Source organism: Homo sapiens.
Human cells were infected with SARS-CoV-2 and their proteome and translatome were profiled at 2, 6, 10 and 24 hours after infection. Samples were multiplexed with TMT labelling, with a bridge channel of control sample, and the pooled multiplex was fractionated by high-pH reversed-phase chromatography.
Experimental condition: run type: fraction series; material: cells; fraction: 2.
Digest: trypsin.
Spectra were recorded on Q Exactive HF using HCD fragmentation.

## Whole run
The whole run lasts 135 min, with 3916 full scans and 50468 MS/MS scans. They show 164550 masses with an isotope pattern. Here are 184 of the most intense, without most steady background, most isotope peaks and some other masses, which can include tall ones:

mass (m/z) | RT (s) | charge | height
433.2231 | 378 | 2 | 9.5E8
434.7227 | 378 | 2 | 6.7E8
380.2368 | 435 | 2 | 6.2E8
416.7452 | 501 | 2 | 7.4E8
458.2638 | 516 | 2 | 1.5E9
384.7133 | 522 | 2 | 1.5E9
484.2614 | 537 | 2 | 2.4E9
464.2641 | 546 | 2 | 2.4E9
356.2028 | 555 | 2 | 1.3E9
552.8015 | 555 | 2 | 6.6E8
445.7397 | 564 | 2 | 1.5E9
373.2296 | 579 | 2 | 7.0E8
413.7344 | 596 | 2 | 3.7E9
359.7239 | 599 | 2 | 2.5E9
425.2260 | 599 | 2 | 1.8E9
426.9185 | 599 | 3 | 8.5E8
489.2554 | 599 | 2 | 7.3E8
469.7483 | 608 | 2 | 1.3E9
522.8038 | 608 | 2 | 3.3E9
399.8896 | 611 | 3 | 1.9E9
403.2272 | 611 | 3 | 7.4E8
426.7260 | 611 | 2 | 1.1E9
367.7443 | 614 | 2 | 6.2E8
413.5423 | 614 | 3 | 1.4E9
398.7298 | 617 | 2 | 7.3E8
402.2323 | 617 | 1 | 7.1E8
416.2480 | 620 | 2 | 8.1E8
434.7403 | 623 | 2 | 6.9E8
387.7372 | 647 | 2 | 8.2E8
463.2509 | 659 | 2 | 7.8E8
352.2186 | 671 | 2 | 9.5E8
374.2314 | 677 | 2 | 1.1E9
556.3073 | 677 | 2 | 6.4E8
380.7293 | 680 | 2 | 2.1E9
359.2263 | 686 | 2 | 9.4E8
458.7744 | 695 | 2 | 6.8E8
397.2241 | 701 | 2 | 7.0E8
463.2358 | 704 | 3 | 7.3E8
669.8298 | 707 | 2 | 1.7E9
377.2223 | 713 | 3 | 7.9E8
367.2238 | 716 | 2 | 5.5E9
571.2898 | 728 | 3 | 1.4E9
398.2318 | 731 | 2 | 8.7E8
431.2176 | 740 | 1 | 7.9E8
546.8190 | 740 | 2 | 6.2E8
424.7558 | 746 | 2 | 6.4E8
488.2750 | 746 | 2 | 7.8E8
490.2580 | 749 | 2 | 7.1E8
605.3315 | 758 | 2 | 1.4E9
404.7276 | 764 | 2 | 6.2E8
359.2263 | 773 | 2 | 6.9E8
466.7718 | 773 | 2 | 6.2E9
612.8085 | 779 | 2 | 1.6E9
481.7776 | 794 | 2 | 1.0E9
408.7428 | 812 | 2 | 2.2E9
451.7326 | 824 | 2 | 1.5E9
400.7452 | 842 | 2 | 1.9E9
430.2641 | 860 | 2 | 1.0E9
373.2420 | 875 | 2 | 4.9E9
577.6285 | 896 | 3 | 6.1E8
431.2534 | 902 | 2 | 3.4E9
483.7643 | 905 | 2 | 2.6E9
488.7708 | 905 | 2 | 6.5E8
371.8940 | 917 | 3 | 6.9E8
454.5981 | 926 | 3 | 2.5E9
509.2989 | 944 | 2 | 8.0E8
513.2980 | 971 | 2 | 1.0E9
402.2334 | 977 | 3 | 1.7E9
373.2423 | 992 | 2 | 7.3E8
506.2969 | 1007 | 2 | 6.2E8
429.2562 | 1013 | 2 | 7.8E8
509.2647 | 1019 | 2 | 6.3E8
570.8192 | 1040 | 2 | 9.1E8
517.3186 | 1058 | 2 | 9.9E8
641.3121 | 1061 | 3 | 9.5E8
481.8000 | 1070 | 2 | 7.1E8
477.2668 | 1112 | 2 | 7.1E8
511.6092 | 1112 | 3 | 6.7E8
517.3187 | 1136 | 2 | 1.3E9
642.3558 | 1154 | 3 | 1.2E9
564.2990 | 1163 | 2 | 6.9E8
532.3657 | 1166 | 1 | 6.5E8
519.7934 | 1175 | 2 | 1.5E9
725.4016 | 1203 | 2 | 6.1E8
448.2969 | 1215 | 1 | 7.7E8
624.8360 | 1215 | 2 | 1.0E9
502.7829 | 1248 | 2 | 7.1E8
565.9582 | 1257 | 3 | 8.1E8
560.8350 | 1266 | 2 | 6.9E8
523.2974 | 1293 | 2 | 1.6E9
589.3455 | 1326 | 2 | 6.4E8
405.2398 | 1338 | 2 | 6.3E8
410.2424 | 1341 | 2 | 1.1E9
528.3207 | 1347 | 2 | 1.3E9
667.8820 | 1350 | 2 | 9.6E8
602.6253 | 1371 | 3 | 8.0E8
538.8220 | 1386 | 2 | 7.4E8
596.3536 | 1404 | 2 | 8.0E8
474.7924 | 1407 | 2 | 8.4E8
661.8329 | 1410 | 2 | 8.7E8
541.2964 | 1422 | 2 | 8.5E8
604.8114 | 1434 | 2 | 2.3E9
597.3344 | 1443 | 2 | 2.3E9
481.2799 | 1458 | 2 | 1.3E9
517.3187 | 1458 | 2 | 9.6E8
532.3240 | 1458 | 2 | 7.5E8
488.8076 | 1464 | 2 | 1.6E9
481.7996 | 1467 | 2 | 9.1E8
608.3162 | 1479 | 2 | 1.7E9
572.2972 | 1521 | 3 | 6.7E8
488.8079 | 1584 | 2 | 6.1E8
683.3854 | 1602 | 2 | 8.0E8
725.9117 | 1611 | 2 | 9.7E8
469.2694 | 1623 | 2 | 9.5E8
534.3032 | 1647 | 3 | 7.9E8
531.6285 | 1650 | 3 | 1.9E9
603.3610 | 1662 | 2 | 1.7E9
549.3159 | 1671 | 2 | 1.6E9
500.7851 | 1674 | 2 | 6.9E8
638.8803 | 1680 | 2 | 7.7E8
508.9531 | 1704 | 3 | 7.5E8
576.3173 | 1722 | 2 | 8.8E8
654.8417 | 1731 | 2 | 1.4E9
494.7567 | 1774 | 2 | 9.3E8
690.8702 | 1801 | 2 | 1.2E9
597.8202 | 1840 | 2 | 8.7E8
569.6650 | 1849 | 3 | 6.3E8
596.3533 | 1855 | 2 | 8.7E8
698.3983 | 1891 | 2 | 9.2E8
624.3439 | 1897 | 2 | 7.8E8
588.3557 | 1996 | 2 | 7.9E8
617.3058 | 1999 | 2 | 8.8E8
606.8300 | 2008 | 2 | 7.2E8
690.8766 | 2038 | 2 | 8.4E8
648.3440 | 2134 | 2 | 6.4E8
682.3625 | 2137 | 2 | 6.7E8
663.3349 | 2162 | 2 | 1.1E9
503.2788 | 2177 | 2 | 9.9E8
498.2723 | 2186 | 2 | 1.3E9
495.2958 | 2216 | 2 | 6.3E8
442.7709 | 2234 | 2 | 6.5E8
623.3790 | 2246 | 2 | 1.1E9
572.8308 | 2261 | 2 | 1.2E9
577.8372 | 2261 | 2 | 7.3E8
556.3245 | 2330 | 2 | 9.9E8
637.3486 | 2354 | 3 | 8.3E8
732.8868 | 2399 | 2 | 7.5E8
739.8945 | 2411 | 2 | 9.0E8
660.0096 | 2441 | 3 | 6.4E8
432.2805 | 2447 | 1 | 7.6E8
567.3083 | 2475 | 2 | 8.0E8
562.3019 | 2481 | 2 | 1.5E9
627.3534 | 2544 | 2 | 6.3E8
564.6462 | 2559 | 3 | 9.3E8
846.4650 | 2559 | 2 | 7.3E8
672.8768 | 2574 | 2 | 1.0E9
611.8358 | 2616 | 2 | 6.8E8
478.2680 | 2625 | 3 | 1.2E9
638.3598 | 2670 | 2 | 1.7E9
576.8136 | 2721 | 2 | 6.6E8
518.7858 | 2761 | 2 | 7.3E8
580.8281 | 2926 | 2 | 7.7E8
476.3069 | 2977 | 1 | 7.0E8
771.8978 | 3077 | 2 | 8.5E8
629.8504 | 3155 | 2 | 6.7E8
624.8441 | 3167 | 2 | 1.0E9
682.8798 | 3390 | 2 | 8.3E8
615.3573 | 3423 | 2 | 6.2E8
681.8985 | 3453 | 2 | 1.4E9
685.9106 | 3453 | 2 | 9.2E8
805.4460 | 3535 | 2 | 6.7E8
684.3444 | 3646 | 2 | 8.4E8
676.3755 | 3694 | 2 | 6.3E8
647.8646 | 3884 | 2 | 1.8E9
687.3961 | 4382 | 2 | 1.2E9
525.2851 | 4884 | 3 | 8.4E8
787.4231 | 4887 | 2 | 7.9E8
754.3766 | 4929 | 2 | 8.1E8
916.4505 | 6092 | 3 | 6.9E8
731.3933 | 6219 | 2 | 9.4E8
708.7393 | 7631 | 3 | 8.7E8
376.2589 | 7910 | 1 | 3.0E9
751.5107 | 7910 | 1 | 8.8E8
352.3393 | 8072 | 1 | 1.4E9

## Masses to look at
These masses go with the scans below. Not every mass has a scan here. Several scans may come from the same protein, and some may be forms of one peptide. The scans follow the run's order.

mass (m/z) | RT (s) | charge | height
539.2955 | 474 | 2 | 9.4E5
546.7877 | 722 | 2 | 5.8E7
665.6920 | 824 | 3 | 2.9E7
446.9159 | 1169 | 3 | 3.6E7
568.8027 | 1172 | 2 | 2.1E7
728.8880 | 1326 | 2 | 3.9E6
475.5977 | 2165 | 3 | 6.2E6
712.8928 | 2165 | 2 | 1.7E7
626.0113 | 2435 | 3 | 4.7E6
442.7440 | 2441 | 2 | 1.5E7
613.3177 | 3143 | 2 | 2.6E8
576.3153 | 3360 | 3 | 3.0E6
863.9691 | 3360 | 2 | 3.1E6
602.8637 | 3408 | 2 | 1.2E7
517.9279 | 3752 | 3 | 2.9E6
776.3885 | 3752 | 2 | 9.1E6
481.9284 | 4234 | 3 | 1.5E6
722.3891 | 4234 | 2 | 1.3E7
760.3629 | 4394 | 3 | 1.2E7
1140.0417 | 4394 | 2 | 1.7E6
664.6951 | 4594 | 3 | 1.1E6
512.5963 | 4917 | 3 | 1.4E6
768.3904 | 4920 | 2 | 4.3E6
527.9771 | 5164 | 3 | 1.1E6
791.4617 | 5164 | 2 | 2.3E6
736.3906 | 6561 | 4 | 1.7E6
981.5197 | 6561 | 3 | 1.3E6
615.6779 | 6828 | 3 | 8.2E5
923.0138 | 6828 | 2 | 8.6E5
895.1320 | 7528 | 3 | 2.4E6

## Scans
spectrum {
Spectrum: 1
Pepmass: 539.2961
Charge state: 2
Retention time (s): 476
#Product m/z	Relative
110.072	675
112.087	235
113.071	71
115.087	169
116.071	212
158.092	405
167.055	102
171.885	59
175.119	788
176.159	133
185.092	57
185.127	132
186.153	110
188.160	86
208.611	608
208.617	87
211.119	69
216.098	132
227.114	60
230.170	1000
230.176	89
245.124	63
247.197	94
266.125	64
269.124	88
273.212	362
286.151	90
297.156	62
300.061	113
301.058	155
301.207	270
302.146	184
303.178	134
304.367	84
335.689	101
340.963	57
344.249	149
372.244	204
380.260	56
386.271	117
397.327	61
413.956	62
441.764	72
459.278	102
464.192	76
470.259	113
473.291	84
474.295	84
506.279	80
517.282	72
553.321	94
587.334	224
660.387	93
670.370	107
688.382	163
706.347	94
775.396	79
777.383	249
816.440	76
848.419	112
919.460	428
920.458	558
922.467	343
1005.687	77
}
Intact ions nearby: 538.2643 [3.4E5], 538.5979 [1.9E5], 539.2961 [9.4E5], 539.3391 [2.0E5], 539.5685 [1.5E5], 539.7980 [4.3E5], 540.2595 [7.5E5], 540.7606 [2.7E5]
First choice: (tmt)-AASQTAGSR (confidence 99%)
From: Inactive tyrosine-protein kinase PRAG1 (PRAG1, Q86YV5)
Fragment matches: 112.09 imm R-NH3, 158.09 y1-NH3, 175.12 y1, 216.10 int(AGS), 230.17 cleaved tag, 245.12 y2-NH3, 273.21 a1, 301.21 b1, 302.15 y3-NH3, 344.25 a2, 372.24 b2, 459.28 b3, 587.33 b4, 660.39 a5, 670.37 b5-H2O, 688.38 b5, 706.35 y7, 777.38 y8, 816.44 b7

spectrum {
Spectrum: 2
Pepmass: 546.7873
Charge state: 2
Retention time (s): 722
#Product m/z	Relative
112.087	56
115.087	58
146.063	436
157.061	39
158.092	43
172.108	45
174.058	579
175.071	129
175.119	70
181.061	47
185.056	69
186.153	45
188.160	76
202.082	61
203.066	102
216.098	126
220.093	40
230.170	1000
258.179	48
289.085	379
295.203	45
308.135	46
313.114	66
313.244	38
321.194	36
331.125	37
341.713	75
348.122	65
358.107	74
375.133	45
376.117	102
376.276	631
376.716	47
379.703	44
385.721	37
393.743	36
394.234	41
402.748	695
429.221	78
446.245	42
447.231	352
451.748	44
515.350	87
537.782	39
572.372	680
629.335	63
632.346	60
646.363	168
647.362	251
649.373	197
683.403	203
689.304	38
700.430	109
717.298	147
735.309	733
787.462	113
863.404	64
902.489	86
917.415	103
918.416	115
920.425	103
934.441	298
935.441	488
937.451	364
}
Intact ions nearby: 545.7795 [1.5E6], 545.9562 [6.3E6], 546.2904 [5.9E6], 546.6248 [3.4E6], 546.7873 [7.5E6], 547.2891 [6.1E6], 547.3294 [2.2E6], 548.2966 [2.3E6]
First choice: (ac)-MDSQGRK(tmt) (confidence 98%)
From: Actin-related protein 2 (ACTR2, P61160)
Fragment matches: 112.09 imm R-NH3, 146.06 a1, 174.06 b1, 175.07 int(DS-CO), 185.06 int(DS-H2O), 203.07 int(DS), 216.10 int(SQ), 230.17 cleaved tag, 289.09 b2, 313.11 int(DSQ-H2O), 331.13 int(DSQ), 348.12 a3, 358.11 b3-H2O, 376.12 b3, 376.28 y1, 393.74 y5-H2O++, 394.23 y5-NH3++, 402.75 y5++, 429.22 int(SQGR), 451.75 y6-NH3++, 515.35 y2-NH3, 537.78 prec-H2O++, 572.37 y3-NH3, 689.30 a6, 700.43 y4-NH3, 717.30 b6, 787.46 y5-NH3, 902.49 y6-NH3

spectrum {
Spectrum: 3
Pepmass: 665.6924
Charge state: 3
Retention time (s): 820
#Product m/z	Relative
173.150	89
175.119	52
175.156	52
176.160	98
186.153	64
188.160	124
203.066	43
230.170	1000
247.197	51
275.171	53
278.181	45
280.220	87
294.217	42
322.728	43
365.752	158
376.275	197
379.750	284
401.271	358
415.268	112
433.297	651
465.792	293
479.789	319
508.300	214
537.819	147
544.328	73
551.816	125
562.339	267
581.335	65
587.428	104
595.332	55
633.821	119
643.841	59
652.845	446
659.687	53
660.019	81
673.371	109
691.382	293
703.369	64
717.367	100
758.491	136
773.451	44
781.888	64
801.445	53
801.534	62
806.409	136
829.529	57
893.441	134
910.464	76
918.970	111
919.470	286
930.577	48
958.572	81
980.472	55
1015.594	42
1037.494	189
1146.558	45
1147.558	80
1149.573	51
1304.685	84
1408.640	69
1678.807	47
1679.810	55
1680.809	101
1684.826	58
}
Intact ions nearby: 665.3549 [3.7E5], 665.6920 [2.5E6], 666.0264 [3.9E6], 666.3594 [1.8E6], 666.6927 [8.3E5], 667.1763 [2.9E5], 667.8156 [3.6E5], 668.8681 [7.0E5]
First choice: (tmt)-K(tmt)GNAEGSSDEEGK(tmt) (confidence 99%)
From: Hepatoma-derived growth factor (HDGF, P51858)
Fragment matches: 203.07 int(SD), 230.17 cleaved tag, 294.22 b1++, 322.73 b2++, 376.28 y1, 379.75 b3++, 415.27 b4++, 433.30 y2, 479.79 b5++, 508.30 b6++, 544.33 y3-H2O, 551.82 b7++, 562.34 y3, 587.43 b1, 595.33 b8++, 643.84 b9-H2O++, 652.85 b9++, 659.69 prec-H2O+++, 660.02 prec-NH3+++, 673.37 y4-H2O, 691.38 y4, 717.37 b10++, 758.49 b3, 781.89 b11++, 801.53 a4, 806.41 y5, 829.53 b4, 893.44 y6, 930.58 a5, 958.57 b5, 980.47 y7, 1015.59 b6, 1037.49 y8, 1304.69 b9, 1408.64 y12

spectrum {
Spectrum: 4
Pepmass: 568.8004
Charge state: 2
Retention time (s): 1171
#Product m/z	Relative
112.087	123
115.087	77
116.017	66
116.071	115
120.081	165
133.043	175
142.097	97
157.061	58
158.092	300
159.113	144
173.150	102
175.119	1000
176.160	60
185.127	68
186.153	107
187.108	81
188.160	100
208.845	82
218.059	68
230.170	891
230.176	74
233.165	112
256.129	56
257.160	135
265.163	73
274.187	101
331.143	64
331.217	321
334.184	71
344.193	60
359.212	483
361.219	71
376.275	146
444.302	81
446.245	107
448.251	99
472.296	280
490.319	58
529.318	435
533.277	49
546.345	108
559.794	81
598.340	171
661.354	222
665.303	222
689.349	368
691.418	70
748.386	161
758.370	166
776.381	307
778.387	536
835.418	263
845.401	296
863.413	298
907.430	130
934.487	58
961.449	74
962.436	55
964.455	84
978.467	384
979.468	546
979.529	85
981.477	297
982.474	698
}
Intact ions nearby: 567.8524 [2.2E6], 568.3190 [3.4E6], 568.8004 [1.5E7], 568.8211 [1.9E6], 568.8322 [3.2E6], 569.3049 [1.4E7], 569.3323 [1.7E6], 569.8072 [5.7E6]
First choice: (tmt)-ELGC(cam)SSVR (confidence 99%)
From: Ketosamine-3-kinase (FN3KRP, Q9HA64)
Fragment matches: 112.09 imm R-NH3, 133.04 imm C(cam), 158.09 y1-NH3, 159.11 int(SV-CO), 175.12 y1, 187.11 int(SV), 218.06 int(GC(cam)), 230.17 cleaved tag, 257.16 y2-NH3, 274.19 y2, 331.14 int(LGC(cam)), 331.22 a1, 344.19 y3-NH3, 359.21 b1, 361.22 y3, 444.30 a2, 448.25 y4, 472.30 b2, 529.32 b3, 559.79 prec-H2O++, 661.35 a4, 665.30 y6, 689.35 b4, 748.39 a5, 758.37 b5-H2O, 776.38 b5, 778.39 y7, 835.42 a6, 845.40 b6-H2O, 863.41 b6

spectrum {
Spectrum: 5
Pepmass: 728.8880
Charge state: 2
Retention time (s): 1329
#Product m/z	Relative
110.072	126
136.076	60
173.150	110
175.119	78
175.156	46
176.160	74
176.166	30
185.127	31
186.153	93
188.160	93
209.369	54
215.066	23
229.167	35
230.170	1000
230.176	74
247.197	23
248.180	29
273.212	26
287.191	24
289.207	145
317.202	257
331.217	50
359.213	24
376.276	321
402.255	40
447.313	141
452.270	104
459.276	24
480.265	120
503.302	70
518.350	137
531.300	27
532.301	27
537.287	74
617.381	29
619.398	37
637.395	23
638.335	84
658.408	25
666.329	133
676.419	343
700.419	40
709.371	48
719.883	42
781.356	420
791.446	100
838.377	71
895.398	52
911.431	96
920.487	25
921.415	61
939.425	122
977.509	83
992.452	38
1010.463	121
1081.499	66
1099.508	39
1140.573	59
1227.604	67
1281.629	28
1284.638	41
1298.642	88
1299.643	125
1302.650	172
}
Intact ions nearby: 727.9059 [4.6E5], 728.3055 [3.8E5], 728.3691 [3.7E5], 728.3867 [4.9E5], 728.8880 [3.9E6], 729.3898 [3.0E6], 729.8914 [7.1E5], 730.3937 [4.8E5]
First choice: (tmt)-SYGEDGTAAK(tmt) (confidence 99%)
From: Midasin (MDN1, Q9NU22)
Fragment matches: 136.08 imm Y, 230.17 cleaved tag, 289.21 a1, 317.20 b1, 376.28 y1, 447.31 y2, 452.27 a2, 480.27 b2, 518.35 y3, 537.29 b3, 619.40 y4, 638.34 a4, 658.41 y5-H2O, 666.33 b4, 676.42 y5, 719.88 prec-H2O++, 781.36 b5, 791.45 y6, 838.38 b6, 911.43 a7, 920.49 y7, 921.42 b7-H2O, 939.43 b7, 977.51 y8, 992.45 b8-H2O, 1010.46 b8, 1081.50 b9, 1140.57 y9

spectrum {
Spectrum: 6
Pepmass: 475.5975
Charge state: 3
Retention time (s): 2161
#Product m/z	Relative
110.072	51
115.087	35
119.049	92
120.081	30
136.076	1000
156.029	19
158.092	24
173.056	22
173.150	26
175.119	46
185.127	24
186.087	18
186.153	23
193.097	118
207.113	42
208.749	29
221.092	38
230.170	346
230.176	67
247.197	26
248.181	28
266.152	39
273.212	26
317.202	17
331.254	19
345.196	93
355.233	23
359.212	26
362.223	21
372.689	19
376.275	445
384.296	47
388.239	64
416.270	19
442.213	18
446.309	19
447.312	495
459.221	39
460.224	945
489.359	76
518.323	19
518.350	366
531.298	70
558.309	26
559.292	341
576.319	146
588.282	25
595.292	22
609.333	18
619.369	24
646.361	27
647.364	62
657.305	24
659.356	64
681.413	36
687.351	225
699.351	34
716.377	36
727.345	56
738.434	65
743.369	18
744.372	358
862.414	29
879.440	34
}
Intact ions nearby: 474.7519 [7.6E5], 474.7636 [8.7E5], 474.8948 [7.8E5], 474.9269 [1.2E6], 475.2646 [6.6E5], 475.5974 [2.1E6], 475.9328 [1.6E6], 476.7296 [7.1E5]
First choice: (tmt)-DDVQGYAAK(tmt) (confidence 99%)
From: AP-2 complex subunit alpha-1 (AP2A1, O95782) (or a close relative)
Fragment matches: 136.08 imm Y, 158.09 int(QG-CO), 186.09 int(QG), 193.10 int(GY-CO), 221.09 int(GY), 230.17 cleaved tag, 317.20 a1, 345.20 b1, 376.28 y1, 442.21 b2-H2O, 447.31 y2, 460.22 b2, 518.35 y3, 531.30 a3, 559.29 b3, 659.36 a4, 681.41 y4, 687.35 b4, 716.38 a5, 727.35 b5-NH3, 738.43 y5, 744.37 b5

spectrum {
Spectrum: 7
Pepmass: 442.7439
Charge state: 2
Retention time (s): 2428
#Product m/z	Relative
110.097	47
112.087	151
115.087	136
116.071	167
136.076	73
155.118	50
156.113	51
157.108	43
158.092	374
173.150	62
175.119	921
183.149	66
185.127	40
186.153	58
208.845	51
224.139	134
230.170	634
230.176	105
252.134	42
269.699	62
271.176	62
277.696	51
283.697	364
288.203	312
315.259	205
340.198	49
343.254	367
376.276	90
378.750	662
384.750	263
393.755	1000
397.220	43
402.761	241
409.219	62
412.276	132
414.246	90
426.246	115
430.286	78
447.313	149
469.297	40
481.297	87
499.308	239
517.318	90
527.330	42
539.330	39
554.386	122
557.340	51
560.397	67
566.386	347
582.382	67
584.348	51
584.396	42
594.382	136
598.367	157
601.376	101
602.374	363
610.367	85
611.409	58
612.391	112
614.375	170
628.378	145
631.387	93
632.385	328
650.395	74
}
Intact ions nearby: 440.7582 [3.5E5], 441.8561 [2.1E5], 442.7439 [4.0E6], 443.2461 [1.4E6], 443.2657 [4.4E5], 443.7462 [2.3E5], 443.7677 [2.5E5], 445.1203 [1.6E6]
First choice: no confident match

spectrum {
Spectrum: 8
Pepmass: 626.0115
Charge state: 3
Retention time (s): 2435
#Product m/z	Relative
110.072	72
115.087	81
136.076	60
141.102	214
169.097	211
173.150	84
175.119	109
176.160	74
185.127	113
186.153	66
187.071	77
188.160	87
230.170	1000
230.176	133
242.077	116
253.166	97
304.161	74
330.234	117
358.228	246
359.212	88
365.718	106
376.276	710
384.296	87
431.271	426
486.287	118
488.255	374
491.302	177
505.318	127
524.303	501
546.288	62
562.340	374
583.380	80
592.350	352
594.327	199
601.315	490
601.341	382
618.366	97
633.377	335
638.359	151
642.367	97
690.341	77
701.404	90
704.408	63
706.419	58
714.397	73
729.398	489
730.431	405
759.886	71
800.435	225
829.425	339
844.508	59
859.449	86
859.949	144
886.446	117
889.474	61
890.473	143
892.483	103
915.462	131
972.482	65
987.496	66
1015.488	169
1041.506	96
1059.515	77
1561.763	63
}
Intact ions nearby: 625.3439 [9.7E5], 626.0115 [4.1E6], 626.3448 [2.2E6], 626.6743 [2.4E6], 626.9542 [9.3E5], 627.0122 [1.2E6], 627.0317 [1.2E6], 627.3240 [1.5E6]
First choice: (tmt)-QQDLDGELRSEK(tmt) (confidence 99%)
From: Cell division cycle 5-like protein (CDC5L, Q99459)
Fragment matches: 230.17 cleaved tag, 253.17 y2++, 330.23 a1, 358.23 b1, 376.28 y1, 431.27 y5++, 486.29 b2, 505.32 y2, 524.30 y7++, 592.35 y3, 601.32 b3, 638.36 y9++, 714.40 b4, 829.43 b5, 844.51 y5-NH3, 886.45 b6, 987.50 a7, 1015.49 b7

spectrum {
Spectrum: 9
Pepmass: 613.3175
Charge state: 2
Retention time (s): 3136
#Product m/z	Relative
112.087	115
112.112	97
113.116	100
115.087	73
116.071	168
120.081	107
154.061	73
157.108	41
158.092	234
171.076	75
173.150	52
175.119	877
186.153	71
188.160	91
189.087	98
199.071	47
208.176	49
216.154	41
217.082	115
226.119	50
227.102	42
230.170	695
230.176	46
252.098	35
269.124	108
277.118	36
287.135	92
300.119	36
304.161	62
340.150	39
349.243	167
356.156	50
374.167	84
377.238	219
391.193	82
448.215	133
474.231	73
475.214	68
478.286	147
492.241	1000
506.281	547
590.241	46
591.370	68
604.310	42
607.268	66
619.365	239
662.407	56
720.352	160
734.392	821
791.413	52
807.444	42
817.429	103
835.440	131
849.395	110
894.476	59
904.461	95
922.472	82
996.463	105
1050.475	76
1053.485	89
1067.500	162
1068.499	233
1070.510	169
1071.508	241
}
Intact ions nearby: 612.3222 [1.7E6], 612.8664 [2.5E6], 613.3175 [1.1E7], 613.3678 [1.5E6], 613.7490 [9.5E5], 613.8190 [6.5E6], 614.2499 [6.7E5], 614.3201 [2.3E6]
First choice: (tmt)-FELDTSER (confidence 99%)
From: Isoform 2 of Dolichyl-diphosphooligosaccharide--protein glycosyltransferase subunit 2 (RPN2, P04844-2) (or a close relative)
Fragment matches: 112.09 imm R-NH3, 120.08 imm F, 157.11 y1-H2O, 158.09 y1-NH3, 171.08 int(TS-H2O), 175.12 y1, 189.09 int(TS), 199.07 int(DT-H2O), 217.08 int(DT), 230.17 cleaved tag, 287.14 y2-NH3, 304.16 y2, 349.24 a1, 374.17 y3-NH3, 377.24 b1, 391.19 y3, 474.23 y4-H2O, 475.21 y4-NH3, 478.29 a2, 492.24 y4, 506.28 b2, 590.24 y5-NH3, 591.37 a3, 604.31 prec-H2O++, 607.27 y5, 619.37 b3, 720.35 y6, 734.39 b4, 807.44 a5, 817.43 b5-H2O, 835.44 b5, 849.40 y7, 894.48 a6, 904.46 b6-H2O, 922.47 b6

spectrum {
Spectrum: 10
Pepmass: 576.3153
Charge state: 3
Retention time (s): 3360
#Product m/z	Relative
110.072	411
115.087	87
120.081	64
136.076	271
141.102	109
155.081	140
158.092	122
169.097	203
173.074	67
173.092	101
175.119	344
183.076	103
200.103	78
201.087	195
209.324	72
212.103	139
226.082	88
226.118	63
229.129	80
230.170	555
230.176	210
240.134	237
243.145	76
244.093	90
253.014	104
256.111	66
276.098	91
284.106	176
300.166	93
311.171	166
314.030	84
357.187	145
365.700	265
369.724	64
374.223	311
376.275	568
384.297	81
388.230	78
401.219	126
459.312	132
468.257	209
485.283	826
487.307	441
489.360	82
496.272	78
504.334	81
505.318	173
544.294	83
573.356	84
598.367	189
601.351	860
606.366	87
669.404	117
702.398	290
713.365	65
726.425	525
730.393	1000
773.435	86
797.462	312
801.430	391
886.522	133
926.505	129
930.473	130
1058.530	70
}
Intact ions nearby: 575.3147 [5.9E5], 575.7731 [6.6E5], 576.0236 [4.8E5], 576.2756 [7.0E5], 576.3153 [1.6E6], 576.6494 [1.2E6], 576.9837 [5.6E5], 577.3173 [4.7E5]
First choice: (tmt)-GSLNEAEAGALPAAAR (confidence 99%)
From: Inositol-trisphosphate 3-kinase C (ITPKC, Q96DU7)
Fragment matches: 141.10 int(PA-CO), 158.09 y1-NH3, 169.10 int(PA), 173.09 int(EA-CO), 175.12 y1, 183.08 int(EA-H2O), 200.10 int(AGA), 201.09 int(EA), 226.08 int(NE-H2O), 229.13 y2-NH3, 230.17 cleaved tag, 240.13 int(PAA), 243.15 y5++, 244.09 int(NE), 300.17 y3-NH3, 311.17 int(PAAA), 374.22 b2, 388.23 y4, 459.31 a3, 468.26 y5-NH3, 485.28 y5, 487.31 b3, 573.36 a4, 598.37 y6, 601.35 b4, 669.40 y7, 702.40 a5, 713.37 b5-NH3, 726.43 y8, 730.39 b5, 773.44 a6, 797.46 y9, 801.43 b6, 926.51 y10, 930.47 b7, 1058.53 b9

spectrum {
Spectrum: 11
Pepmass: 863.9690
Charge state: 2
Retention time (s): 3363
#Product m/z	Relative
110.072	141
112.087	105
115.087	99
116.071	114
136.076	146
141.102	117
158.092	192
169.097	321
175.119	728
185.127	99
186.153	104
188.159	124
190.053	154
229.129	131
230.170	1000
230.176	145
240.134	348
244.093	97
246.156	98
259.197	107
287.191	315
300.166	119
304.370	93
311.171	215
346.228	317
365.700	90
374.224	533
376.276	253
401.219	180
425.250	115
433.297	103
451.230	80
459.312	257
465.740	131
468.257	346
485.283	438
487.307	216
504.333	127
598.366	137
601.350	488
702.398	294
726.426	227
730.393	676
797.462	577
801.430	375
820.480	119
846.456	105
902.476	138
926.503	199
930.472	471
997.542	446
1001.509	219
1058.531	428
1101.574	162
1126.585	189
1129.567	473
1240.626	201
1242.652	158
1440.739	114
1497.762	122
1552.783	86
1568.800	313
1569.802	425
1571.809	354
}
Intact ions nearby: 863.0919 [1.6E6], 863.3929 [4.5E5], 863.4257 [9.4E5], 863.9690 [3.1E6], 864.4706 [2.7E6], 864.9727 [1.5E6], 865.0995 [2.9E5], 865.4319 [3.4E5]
The same neutral mass as scan 10, in a different charge state and at about the same time. The peaks in common include scan 10's b7, b9, y1, y5, y6, y8, y9 and y10.
First choice: (tmt)-GSLNEAEAGALPAAAR (confidence 99%)
From: Inositol-trisphosphate 3-kinase C (ITPKC, Q96DU7)
Fragment matches: 112.09 imm R-NH3, 141.10 int(PA-CO), 158.09 y1-NH3, 169.10 int(PA), 175.12 y1, 185.13 int(AL), 229.13 y2-NH3, 230.17 cleaved tag, 240.13 int(PAA), 244.09 int(NE), 246.16 y2, 259.20 a1, 287.19 b1, 300.17 y3-NH3, 311.17 int(PAAA), 346.23 a2, 374.22 b2, 459.31 a3, 468.26 y5-NH3, 485.28 y5, 487.31 b3, 598.37 y6, 601.35 b4, 702.40 a5, 726.43 y8, 730.39 b5, 797.46 y9, 801.43 b6, 902.48 a7, 926.50 y10, 930.47 b7, 997.54 y11, 1001.51 b8, 1058.53 b9, 1101.57 a10, 1126.59 y12, 1129.57 b10, 1240.63 y13, 1242.65 b11, 1440.74 y15

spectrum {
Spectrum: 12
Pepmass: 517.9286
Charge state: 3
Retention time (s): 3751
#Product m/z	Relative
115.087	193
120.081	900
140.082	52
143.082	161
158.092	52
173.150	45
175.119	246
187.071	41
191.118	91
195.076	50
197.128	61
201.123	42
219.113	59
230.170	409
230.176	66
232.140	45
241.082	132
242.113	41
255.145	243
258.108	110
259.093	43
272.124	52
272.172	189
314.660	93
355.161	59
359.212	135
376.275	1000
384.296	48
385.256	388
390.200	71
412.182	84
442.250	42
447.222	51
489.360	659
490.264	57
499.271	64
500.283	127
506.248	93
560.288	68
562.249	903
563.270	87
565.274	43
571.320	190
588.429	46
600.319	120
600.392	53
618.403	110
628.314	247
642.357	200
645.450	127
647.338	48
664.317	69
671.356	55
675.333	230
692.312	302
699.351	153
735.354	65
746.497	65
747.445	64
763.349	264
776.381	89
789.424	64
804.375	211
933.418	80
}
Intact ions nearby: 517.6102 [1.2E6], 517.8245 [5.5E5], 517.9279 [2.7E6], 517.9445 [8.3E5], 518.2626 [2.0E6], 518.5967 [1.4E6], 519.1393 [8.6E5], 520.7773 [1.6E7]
First choice: (tmt)-EM(ox)GEAFAADIPR (confidence 99%)
From: AP-2 complex subunit alpha-1 (AP2A1, O95782)
Fragment matches: 120.08 imm F, 158.09 y1-NH3, 175.12 y1, 230.17 cleaved tag, 255.15 y2-NH3, 258.11 int(GEA), 272.17 y2, 359.21 b1, 385.26 y3, 442.25 b2-CH4SO, 499.27 b3-CH4SO, 500.28 y4, 506.25 b2, 563.27 b3, 571.32 y5, 628.31 b4-CH4SO, 642.36 y6, 664.32 a4, 692.31 b4, 699.35 b5-CH4SO, 735.35 a5, 763.35 b5, 789.42 y7
Further peaks fit a co-eluting peptide: (tmt)-C(cam)GDLEEELK(tmt), charge 3, m/z 517.61; its peaks: 376.28 y1, 447.22 b2, 489.36 y2, 562.25 b3, 618.40 y3, 675.33 b4, 747.45 y4, 804.38 b5, 933.42 b6

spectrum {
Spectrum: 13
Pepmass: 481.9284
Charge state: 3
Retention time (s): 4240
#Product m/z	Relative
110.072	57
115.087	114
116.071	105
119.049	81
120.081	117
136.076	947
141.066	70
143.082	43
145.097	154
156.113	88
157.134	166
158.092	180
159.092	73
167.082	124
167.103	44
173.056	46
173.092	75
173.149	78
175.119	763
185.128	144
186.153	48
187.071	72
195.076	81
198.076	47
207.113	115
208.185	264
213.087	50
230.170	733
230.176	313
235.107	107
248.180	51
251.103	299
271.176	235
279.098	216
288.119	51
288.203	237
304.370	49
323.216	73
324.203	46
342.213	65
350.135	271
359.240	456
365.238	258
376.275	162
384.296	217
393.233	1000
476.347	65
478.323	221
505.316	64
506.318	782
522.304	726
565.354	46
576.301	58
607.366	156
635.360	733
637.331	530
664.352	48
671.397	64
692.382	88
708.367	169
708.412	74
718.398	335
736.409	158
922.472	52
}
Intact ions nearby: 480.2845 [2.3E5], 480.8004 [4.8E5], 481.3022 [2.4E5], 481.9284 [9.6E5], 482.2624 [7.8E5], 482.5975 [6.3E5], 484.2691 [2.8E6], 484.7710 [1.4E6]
First choice: (tmt)-YLETADYAIR (confidence 99%)
From: AP-2 complex subunit alpha-1 (AP2A1, O95782)
Fragment matches: 136.08 imm Y, 145.10 int(TA-CO), 157.13 int(AI-CO), 158.09 y1-NH3, 173.09 int(TA), 175.12 y1, 185.13 int(AI), 187.07 int(AD), 207.11 int(YA-CO), 230.17 cleaved tag, 235.11 int(YA), 251.10 int(DY-CO), 271.18 y2-NH3, 279.10 int(DY), 288.12 int(TAD), 288.20 y2, 342.21 y3-NH3, 350.14 int(ADY), 359.24 y3, 365.24 a1, 393.23 b1, 478.32 a2, 506.32 b2, 522.30 y4, 607.37 a3, 635.36 b3, 637.33 y5, 708.37 y6, 708.41 a4, 718.40 b4-H2O, 736.41 b4, 922.47 b6

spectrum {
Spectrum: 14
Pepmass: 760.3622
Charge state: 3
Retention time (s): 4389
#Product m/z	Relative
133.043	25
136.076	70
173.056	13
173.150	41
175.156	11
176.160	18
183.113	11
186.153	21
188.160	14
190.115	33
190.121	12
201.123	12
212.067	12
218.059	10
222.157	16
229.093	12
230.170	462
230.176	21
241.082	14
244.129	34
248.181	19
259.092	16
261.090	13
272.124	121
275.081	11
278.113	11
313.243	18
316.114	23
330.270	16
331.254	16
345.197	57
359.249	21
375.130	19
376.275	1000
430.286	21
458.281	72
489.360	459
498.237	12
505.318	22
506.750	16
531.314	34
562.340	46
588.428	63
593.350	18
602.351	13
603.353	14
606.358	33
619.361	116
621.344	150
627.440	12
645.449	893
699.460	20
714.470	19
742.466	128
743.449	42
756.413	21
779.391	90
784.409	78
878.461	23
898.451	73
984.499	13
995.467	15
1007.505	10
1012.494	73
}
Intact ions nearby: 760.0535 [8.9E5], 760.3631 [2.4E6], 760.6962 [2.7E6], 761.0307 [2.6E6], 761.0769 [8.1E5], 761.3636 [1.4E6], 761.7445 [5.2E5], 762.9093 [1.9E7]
First choice: (tmt)-DIYYNNMEEVC(cam)GGEK(tmt) (confidence 99%)
From: Atlastin-3 (ATL3, Q6DD88)
Fragment matches: 133.04 imm C(cam), 136.08 imm Y, 218.06 int(C(cam)G), 229.09 int(NN), 230.17 cleaved tag, 241.08 int(EE-H2O), 259.09 int(EE), 261.09 int(ME), 275.08 int(C(cam)GG), 278.11 int(YN), 345.20 b1, 359.25 y1-NH3, 375.13 int(NME), 376.28 y1, 430.29 a2, 458.28 b2, 505.32 y2, 562.34 y3, 593.35 a3, 619.36 y4, 621.34 b3, 756.41 a4, 779.39 y5, 784.41 b4, 878.46 y6, 898.45 b5, 984.50 a6, 995.47 b6-NH3, 1007.51 y7, 1012.49 b6

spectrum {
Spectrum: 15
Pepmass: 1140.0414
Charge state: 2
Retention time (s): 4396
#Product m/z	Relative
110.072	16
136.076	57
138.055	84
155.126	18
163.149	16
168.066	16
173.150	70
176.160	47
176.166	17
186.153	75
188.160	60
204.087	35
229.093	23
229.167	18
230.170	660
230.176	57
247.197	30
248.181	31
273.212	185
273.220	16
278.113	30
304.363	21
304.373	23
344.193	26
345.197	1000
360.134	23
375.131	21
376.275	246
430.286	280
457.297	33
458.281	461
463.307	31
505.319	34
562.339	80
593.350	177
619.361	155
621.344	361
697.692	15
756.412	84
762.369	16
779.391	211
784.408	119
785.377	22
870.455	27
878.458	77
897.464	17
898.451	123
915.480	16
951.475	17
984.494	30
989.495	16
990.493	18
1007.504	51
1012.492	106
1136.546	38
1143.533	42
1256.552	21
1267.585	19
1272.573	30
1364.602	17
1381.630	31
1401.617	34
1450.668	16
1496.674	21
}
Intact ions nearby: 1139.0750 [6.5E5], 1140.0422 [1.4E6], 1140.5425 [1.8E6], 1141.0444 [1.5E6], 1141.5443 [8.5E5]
The same neutral mass as scan 14, at another charge and at about the same time. The peaks in common include that scan's b6, y1, y2, y3, y4, y5, y6 and y7.
First choice: (tmt)-DIYYNNMEEVC(cam)GGEK(tmt) (confidence 99%)
From: Atlastin-3 (ATL3, Q6DD88)
Fragment matches: 136.08 imm Y, 229.09 int(NN), 230.17 cleaved tag, 278.11 int(YN), 345.20 b1, 360.13 int(NNM), 375.13 int(NME), 376.28 y1, 430.29 a2, 458.28 b2, 505.32 y2, 562.34 y3, 593.35 a3, 619.36 y4, 621.34 b3, 756.41 a4, 762.37 y5-NH3, 779.39 y5, 784.41 b4, 870.46 a5, 878.46 y6, 898.45 b5, 984.49 a6, 989.50 y7-H2O, 990.49 y7-H2O iso1, 1007.50 y7, 1012.49 b6, 1136.55 y8, 1143.53 b7, 1267.59 y9, 1272.57 b8, 1364.60 y10-NH3, 1381.63 y10, 1401.62 b9

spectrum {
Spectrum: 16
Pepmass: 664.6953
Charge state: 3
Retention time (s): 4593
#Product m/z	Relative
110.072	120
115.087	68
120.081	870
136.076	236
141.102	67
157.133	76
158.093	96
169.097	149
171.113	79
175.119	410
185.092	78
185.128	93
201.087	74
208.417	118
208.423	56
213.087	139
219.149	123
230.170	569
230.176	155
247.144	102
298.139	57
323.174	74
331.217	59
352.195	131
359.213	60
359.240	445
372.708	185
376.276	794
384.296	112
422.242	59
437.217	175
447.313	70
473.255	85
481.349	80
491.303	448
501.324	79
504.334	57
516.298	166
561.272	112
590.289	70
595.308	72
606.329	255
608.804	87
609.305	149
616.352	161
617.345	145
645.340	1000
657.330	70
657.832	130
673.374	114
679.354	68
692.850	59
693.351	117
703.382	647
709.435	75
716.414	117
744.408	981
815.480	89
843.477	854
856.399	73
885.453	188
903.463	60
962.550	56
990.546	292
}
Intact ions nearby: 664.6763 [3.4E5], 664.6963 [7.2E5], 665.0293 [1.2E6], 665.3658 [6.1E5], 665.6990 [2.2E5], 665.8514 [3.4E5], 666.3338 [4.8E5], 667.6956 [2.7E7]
First choice: (tmt)-TGQEVVFVAEPDN(deam)K(tmt) (confidence 99%)
From: Isoform 2 of Dolichyl-diphosphooligosaccharide--protein glycosyltransferase subunit 2 (RPN2, P04844-2) (or a close relative)
Fragment matches: 120.08 imm F, 171.11 int(VA), 185.09 int(PD-CO), 201.09 int(AE), 213.09 int(PD), 219.15 int(VF-CO), 230.17 cleaved tag, 247.14 int(VF), 298.14 int(AEP), 331.22 b1, 352.20 y4++, 376.28 y1, 491.30 y2, 516.30 b3, 606.33 y3, 617.35 a4, 645.34 b4, 703.38 y4, 716.41 a5, 744.41 b5, 815.48 a6, 843.48 b6, 885.45 y6-H2O, 903.46 y6, 962.55 a7, 990.55 b7

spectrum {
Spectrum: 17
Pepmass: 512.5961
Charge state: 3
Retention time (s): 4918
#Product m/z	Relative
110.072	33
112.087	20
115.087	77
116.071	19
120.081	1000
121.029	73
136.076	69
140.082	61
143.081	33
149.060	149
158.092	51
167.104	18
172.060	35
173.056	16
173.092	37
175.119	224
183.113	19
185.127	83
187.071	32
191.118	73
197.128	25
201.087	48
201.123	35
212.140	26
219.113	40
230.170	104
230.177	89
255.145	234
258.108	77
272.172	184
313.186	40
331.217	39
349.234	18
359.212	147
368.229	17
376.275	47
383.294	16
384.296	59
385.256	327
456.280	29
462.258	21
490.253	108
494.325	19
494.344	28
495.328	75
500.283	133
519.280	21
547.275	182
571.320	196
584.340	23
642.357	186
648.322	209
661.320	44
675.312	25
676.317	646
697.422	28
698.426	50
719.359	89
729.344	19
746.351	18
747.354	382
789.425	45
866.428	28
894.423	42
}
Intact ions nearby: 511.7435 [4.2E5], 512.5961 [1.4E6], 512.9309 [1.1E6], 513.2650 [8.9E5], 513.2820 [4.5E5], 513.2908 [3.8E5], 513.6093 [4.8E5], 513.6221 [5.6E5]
Relative to scan 12, the neutral mass is about 16.00 Da lighter. Recurring here: that scan's b1, y1, y2, y3, y4, y5, y6 and y7. Shifted by that mass: that scan's b2 to 490.25, b3 to 547.28, b4 to 676.32, b5 to 747.35.
First choice: (tmt)-EMGEAFAADIPR (confidence 99%)
From: AP-2 complex subunit alpha-1 (AP2A1, O95782)
Fragment matches: 112.09 imm R-NH3, 115.09 int(AA-CO), 120.08 imm F, 143.08 int(AA), 158.09 y1-NH3, 173.09 int(EA-CO), 175.12 y1, 187.07 int(GE), 191.12 int(AF-CO), 201.09 int(EA), 219.11 int(AF), 230.17 cleaved tag, 255.15 y2-NH3, 258.11 int(GEA), 272.17 y2, 331.22 a1, 359.21 b1, 368.23 y3-NH3, 385.26 y3, 462.26 a2, 490.25 b2, 500.28 y4, 519.28 a3, 547.28 b3, 571.32 y5, 642.36 y6, 648.32 a4, 676.32 b4, 719.36 a5, 729.34 b5-H2O, 747.35 b5, 789.43 y7, 866.43 a6, 894.42 b6

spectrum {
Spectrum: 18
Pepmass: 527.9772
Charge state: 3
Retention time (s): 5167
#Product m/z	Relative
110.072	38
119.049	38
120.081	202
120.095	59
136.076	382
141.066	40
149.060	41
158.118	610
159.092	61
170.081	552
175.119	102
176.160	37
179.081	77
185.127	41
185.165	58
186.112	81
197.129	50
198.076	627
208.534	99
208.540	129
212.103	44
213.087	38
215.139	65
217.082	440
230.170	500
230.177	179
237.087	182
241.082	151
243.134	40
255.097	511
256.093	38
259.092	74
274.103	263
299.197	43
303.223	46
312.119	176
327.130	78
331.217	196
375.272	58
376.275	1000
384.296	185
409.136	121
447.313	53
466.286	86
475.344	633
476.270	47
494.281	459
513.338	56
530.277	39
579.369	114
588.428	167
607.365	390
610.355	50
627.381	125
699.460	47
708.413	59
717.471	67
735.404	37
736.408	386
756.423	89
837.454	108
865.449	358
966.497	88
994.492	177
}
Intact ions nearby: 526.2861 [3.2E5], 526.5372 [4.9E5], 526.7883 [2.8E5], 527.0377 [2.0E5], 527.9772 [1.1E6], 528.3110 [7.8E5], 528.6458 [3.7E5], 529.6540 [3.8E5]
First choice: (tmt)-TYLEEELVK(tmt) (confidence 99%)
From: Inositol-trisphosphate 3-kinase C (ITPKC, Q96DU7)
Fragment matches: 136.08 imm Y, 230.17 cleaved tag, 303.22 a1, 331.22 b1, 376.28 y1, 466.29 a2, 475.34 y2, 476.27 b2-H2O, 494.28 b2, 579.37 a3, 588.43 y3, 607.37 b3, 699.46 y4-H2O, 708.41 a4, 717.47 y4, 736.41 b4, 837.45 a5, 865.45 b5, 966.50 a6, 994.49 b6

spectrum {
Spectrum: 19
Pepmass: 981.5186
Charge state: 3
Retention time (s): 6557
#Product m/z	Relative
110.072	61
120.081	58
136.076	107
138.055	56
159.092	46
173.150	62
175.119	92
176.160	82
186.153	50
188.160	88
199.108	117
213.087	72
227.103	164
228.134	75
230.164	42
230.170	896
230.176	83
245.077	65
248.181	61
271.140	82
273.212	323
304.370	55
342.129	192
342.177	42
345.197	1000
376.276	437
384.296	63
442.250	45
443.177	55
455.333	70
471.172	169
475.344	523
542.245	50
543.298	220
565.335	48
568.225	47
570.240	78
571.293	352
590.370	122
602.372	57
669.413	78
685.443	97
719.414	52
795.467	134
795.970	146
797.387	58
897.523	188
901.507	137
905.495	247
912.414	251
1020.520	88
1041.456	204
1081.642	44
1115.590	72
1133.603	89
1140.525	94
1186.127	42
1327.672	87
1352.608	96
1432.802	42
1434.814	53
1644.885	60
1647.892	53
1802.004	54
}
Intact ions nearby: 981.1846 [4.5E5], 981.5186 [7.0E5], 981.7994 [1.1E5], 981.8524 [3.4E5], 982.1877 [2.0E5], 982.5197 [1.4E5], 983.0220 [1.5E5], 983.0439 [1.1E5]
First choice: (tmt)-DPEPEDEVPDVK(tmt)LDWEDVK(tmt) at M+1 (confidence 99%)
From: Small ribosomal subunit protein uS5m (MRPS5, P82675)
Fragment matches: 159.09 imm W, 199.11 int(PE-CO), 213.09 int(PD), 227.10 int(PE), 230.17 cleaved tag, 245.08 int(ED), 342.13 int(PED), 345.20 b1, 376.28 y1, 442.25 b2, 471.17 int(EPED), 475.34 y2, 543.30 a3, 568.23 int(PEPED), 570.24 int(PEDEV), 571.29 b3, 590.37 y3, 669.41 int(PDVK(tmt)), 685.44 int(DVK(tmt)L), 719.41 y4, 795.47 y9++, 795.97 y9++ iso1, 797.39 b5, 897.52 int(PDVK(tmt)LD), 901.51 y11++, 905.50 y5, 912.41 b6, 1020.52 y6, 1041.46 b7, 1115.59 y7-H2O, 1133.60 y7, 1140.53 b8, 1186.13 y16++, 1352.61 b10, 1802.00 y11

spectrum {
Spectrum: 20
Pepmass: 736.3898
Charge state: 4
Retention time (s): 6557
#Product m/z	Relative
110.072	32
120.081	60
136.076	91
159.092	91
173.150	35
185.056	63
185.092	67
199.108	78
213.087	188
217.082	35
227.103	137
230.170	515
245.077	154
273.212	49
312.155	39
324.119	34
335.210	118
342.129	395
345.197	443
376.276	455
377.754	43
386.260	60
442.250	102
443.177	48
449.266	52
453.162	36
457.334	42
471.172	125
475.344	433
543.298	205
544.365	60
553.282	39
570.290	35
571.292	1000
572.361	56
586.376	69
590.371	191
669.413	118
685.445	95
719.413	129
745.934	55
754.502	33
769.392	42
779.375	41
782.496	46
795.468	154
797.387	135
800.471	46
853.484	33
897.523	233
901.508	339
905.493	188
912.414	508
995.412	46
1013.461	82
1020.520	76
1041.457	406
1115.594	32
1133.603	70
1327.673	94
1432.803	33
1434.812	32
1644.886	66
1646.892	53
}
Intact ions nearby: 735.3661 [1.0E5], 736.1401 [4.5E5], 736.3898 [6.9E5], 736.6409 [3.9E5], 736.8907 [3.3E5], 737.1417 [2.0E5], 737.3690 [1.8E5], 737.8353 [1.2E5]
First choice: (tmt)-DPEPEDEVPDVK(tmt)LDWEDVK(tmt) at M+1 (confidence 99%)
From: Small ribosomal subunit protein uS5m (MRPS5, P82675)
Fragment matches: 159.09 imm W, 185.09 int(PD-CO), 199.11 int(PE-CO), 213.09 int(PD), 217.08 int(ED-CO), 227.10 int(PE), 230.17 cleaved tag, 245.08 int(ED), 312.16 int(VPD), 324.12 int(PED-H2O), 342.13 int(PED), 345.20 b1, 376.28 y1, 442.25 b2, 457.33 y2-H2O, 471.17 int(EPED), 475.34 y2, 543.30 a3, 553.28 b3-H2O, 571.29 b3, 572.36 y3-H2O, 586.38 int(K(tmt)LD), 590.37 y3, 669.41 int(PDVK(tmt)), 685.45 int(DVK(tmt)L), 719.41 y4, 745.93 y8++, 769.39 a5, 779.38 b5-H2O, 782.50 int(PDVK(tmt)L), 795.47 y9++, 797.39 b5, 897.52 int(PDVK(tmt)LD), 901.51 y11++, 905.49 y5, 912.41 b6, 1013.46 a7, 1020.52 y6, 1041.46 b7, 1115.59 y7-H2O, 1133.60 y7

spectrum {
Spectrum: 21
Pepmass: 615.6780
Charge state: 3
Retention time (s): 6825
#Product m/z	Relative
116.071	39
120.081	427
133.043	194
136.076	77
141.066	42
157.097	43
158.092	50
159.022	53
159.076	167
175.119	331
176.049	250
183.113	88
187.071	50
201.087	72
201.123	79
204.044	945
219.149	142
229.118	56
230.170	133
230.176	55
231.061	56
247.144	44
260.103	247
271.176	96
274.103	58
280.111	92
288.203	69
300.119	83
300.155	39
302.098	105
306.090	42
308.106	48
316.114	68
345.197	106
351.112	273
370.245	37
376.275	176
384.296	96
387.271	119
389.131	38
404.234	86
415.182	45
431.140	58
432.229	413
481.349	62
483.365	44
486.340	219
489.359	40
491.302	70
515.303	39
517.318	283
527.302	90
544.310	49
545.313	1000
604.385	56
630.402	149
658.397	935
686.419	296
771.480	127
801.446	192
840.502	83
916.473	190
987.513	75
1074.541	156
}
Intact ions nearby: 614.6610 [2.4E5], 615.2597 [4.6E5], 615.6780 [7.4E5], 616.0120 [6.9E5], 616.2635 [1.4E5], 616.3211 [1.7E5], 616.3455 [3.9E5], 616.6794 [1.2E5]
First choice: (tmt)-DSLLISADDAEVVLR (confidence 99%)
From: Midasin (MDN1, Q9NU22)
Fragment matches: 141.07 int(SA-H2O), 158.09 y1-NH3, 159.08 int(SA), 175.12 y1, 183.11 int(SL-H2O), 187.07 int(AD), 201.09 int(AE), 201.12 int(SL), 229.12 int(EV), 230.17 cleaved tag, 231.06 int(DD), 271.18 y2-NH3, 274.10 int(SAD), 288.20 y2, 300.16 int(AEV), 302.10 int(ADD), 316.11 int(DAE), 345.20 b1, 370.25 y3-NH3, 387.27 y3, 389.13 int(SADD), 404.23 a2, 415.18 int(DAEV), 431.14 int(DDAE), 432.23 b2, 486.34 y4, 517.32 a3, 527.30 b3-H2O, 545.31 b3, 630.40 a4, 658.40 b4, 686.42 y6, 771.48 b5, 801.45 y7, 840.50 b6-H2O, 916.47 y8, 987.51 y9, 1074.54 y10

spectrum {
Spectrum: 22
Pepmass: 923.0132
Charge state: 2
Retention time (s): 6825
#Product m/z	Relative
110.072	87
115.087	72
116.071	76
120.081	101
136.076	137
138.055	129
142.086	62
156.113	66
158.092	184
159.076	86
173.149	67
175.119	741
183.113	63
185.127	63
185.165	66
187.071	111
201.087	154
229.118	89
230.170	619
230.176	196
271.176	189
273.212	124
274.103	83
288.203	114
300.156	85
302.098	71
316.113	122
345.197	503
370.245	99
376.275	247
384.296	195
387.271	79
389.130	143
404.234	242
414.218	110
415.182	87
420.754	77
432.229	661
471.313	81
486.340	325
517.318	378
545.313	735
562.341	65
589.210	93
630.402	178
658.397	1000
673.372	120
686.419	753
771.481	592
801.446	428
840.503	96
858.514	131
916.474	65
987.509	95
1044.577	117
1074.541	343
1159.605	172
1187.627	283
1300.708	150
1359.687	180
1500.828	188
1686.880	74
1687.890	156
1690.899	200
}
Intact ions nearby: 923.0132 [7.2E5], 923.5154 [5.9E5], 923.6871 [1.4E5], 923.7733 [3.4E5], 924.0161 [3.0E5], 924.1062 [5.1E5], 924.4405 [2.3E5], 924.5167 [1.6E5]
The same neutral mass as scan 21, at another charge and at about the same time. The peaks in common include that scan's y2, y3, y4, y6, y7, y8, y9 and y10.
First choice: (tmt)-DSLLISADDAEVVLR (confidence 99%)
From: Midasin (MDN1, Q9NU22)
Fragment matches: 158.09 y1-NH3, 159.08 int(SA), 175.12 y1, 187.07 int(AD), 201.09 int(AE), 229.12 int(EV), 230.17 cleaved tag, 271.18 y2-NH3, 274.10 int(SAD), 288.20 y2, 300.16 int(AEV), 302.10 int(ADD), 316.11 int(DAE), 345.20 b1, 370.25 y3-NH3, 387.27 y3, 389.13 int(SADD), 404.23 a2, 414.22 b2-H2O, 415.18 int(DAEV), 432.23 b2, 486.34 y4, 517.32 a3, 545.31 b3, 630.40 a4, 658.40 b4, 686.42 y6, 771.48 b5, 801.45 y7, 840.50 b6-H2O, 858.51 b6, 916.47 y8, 987.51 y9, 1044.58 b8, 1074.54 y10, 1159.61 b9, 1187.63 y11, 1300.71 y12, 1359.69 b11, 1500.83 y14

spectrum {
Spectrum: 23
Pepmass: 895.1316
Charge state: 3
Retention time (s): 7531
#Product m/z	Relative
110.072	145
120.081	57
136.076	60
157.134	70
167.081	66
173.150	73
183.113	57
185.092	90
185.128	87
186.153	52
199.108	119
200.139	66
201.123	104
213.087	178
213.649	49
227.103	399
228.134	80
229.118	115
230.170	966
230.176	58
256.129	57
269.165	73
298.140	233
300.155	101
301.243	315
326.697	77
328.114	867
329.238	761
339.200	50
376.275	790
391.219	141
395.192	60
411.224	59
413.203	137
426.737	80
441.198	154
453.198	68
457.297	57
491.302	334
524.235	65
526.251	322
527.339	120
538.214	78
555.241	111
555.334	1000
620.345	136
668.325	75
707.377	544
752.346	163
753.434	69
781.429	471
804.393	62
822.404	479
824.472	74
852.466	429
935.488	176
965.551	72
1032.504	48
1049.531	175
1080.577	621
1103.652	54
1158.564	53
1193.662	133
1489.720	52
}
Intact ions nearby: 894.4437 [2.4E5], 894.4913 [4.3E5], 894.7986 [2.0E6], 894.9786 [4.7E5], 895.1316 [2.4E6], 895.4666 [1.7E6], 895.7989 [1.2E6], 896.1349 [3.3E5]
First choice: (tmt)-VPEPEALDLPDDLNLDSEDK(tmt) at M+1 (confidence 99%)
From: Midasin (MDN1, Q9NU22)
Fragment matches: 157.13 int(AL-CO), 185.09 int(PD-CO), 185.13 int(AL), 199.11 int(PE-CO), 200.14 int(LN-CO), 201.12 int(LD-CO), 213.09 int(PD), 227.10 int(PE), 228.13 int(LN), 229.12 int(LD), 230.17 cleaved tag, 298.14 int(PEA), 300.16 int(ALD), 301.24 a1, 328.11 int(PDD), 329.24 b1, 376.28 y1, 411.22 int(PEAL), 441.20 int(DLPD), 453.20 int(PEPE), 491.30 y2, 524.24 int(PEPEA), 526.25 int(PEALD), 527.34 a3, 555.24 int(PDDLN), 555.33 b3, 620.35 y3, 668.33 int(PDDLNL), 707.38 y4, 753.43 a5, 781.43 b5, 804.39 y5-H2O, 822.40 y5, 824.47 a6, 852.47 b6, 935.49 y6, 965.55 b7, 1032.50 y7-NH3, 1049.53 y7, 1080.58 b8, 1193.66 b9, 1489.72 y11

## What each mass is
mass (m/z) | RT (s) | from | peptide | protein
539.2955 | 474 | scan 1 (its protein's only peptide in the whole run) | (tmt)-AASQTAGSR | PRAG1 (rests on one peptide)
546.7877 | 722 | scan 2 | (ac)-MDSQGRK(tmt) | ACTR2
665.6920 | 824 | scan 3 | (tmt)-K(tmt)GNAEGSSDEEGK(tmt) | HDGF
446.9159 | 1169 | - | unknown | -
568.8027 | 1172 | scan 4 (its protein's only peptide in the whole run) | (tmt)-ELGC(cam)SSVR | FN3KRP (rests on one peptide)
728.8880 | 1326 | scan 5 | (tmt)-SYGEDGTAAK(tmt) | MDN1
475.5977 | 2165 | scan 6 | (tmt)-DDVQGYAAK(tmt) | AP2A1 (or a close relative)
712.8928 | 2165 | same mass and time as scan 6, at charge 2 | (tmt)-DDVQGYAAK(tmt) | AP2A1 (or a close relative)
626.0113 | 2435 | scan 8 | (tmt)-QQDLDGELRSEK(tmt) | CDC5L
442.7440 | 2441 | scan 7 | unknown | -
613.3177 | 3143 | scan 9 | (tmt)-FELDTSER | RPN2 (or a close relative)
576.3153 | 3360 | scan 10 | (tmt)-GSLNEAEAGALPAAAR | ITPKC
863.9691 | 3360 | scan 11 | (tmt)-GSLNEAEAGALPAAAR | ITPKC
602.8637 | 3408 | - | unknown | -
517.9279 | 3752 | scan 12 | (tmt)-EM(ox)GEAFAADIPR | AP2A1
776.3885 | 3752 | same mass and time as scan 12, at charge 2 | (tmt)-EM(ox)GEAFAADIPR | AP2A1
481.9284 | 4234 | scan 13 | (tmt)-YLETADYAIR | AP2A1
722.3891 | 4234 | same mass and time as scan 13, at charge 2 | (tmt)-YLETADYAIR | AP2A1
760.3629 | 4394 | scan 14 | (tmt)-DIYYNNMEEVC(cam)GGEK(tmt) | ATL3
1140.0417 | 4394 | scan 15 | (tmt)-DIYYNNMEEVC(cam)GGEK(tmt) | ATL3
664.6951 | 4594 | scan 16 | (tmt)-TGQEVVFVAEPDN(deam)K(tmt) | RPN2 (or a close relative)
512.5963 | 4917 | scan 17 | (tmt)-EMGEAFAADIPR | AP2A1
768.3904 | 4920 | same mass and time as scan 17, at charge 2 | (tmt)-EMGEAFAADIPR | AP2A1
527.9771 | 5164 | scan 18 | (tmt)-TYLEEELVK(tmt) | ITPKC
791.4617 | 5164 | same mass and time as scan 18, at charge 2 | (tmt)-TYLEEELVK(tmt) | ITPKC
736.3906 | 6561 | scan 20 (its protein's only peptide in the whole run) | (tmt)-DPEPEDEVPDVK(tmt)LDWEDVK(tmt) at M+1 | MRPS5 (rests on one peptide)
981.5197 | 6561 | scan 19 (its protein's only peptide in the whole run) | (tmt)-DPEPEDEVPDVK(tmt)LDWEDVK(tmt) at M+1 | MRPS5 (rests on one peptide)
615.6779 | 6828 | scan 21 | (tmt)-DSLLISADDAEVVLR | MDN1
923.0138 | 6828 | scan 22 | (tmt)-DSLLISADDAEVVLR | MDN1
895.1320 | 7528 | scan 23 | (tmt)-VPEPEALDLPDDLNLDSEDK(tmt) at M+1 | MDN1

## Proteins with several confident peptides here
- Scans 5, 21, 22 and 23: 3 peptides of Midasin (MDN1, Q9NU22). These scans cover residues 2131-2145, 4587-4596 and 4873-4892 of its 5596 residues.
- Scans 6, 12, 13 and 17: 3 peptides of AP-2 complex subunit alpha-1 (AP2A1, O95782). These scans cover residues 142-153, 412-421 and 473-481 of its 977 residues. 1 of the peptides could also come from a close relative.
- Scans 9 and 16: 2 peptides of Isoform 2 of Dolichyl-diphosphooligosaccharide--protein glycosyltransferase subunit 2 (RPN2, P04844-2). These scans cover residues 411-424 and 429-436 of its 615 residues. Each could also come from a close relative.
- Scans 10, 11 and 18: 2 peptides of Inositol-trisphosphate 3-kinase C (ITPKC, Q96DU7). These scans cover residues 8-23 and 491-499 of its 683 residues.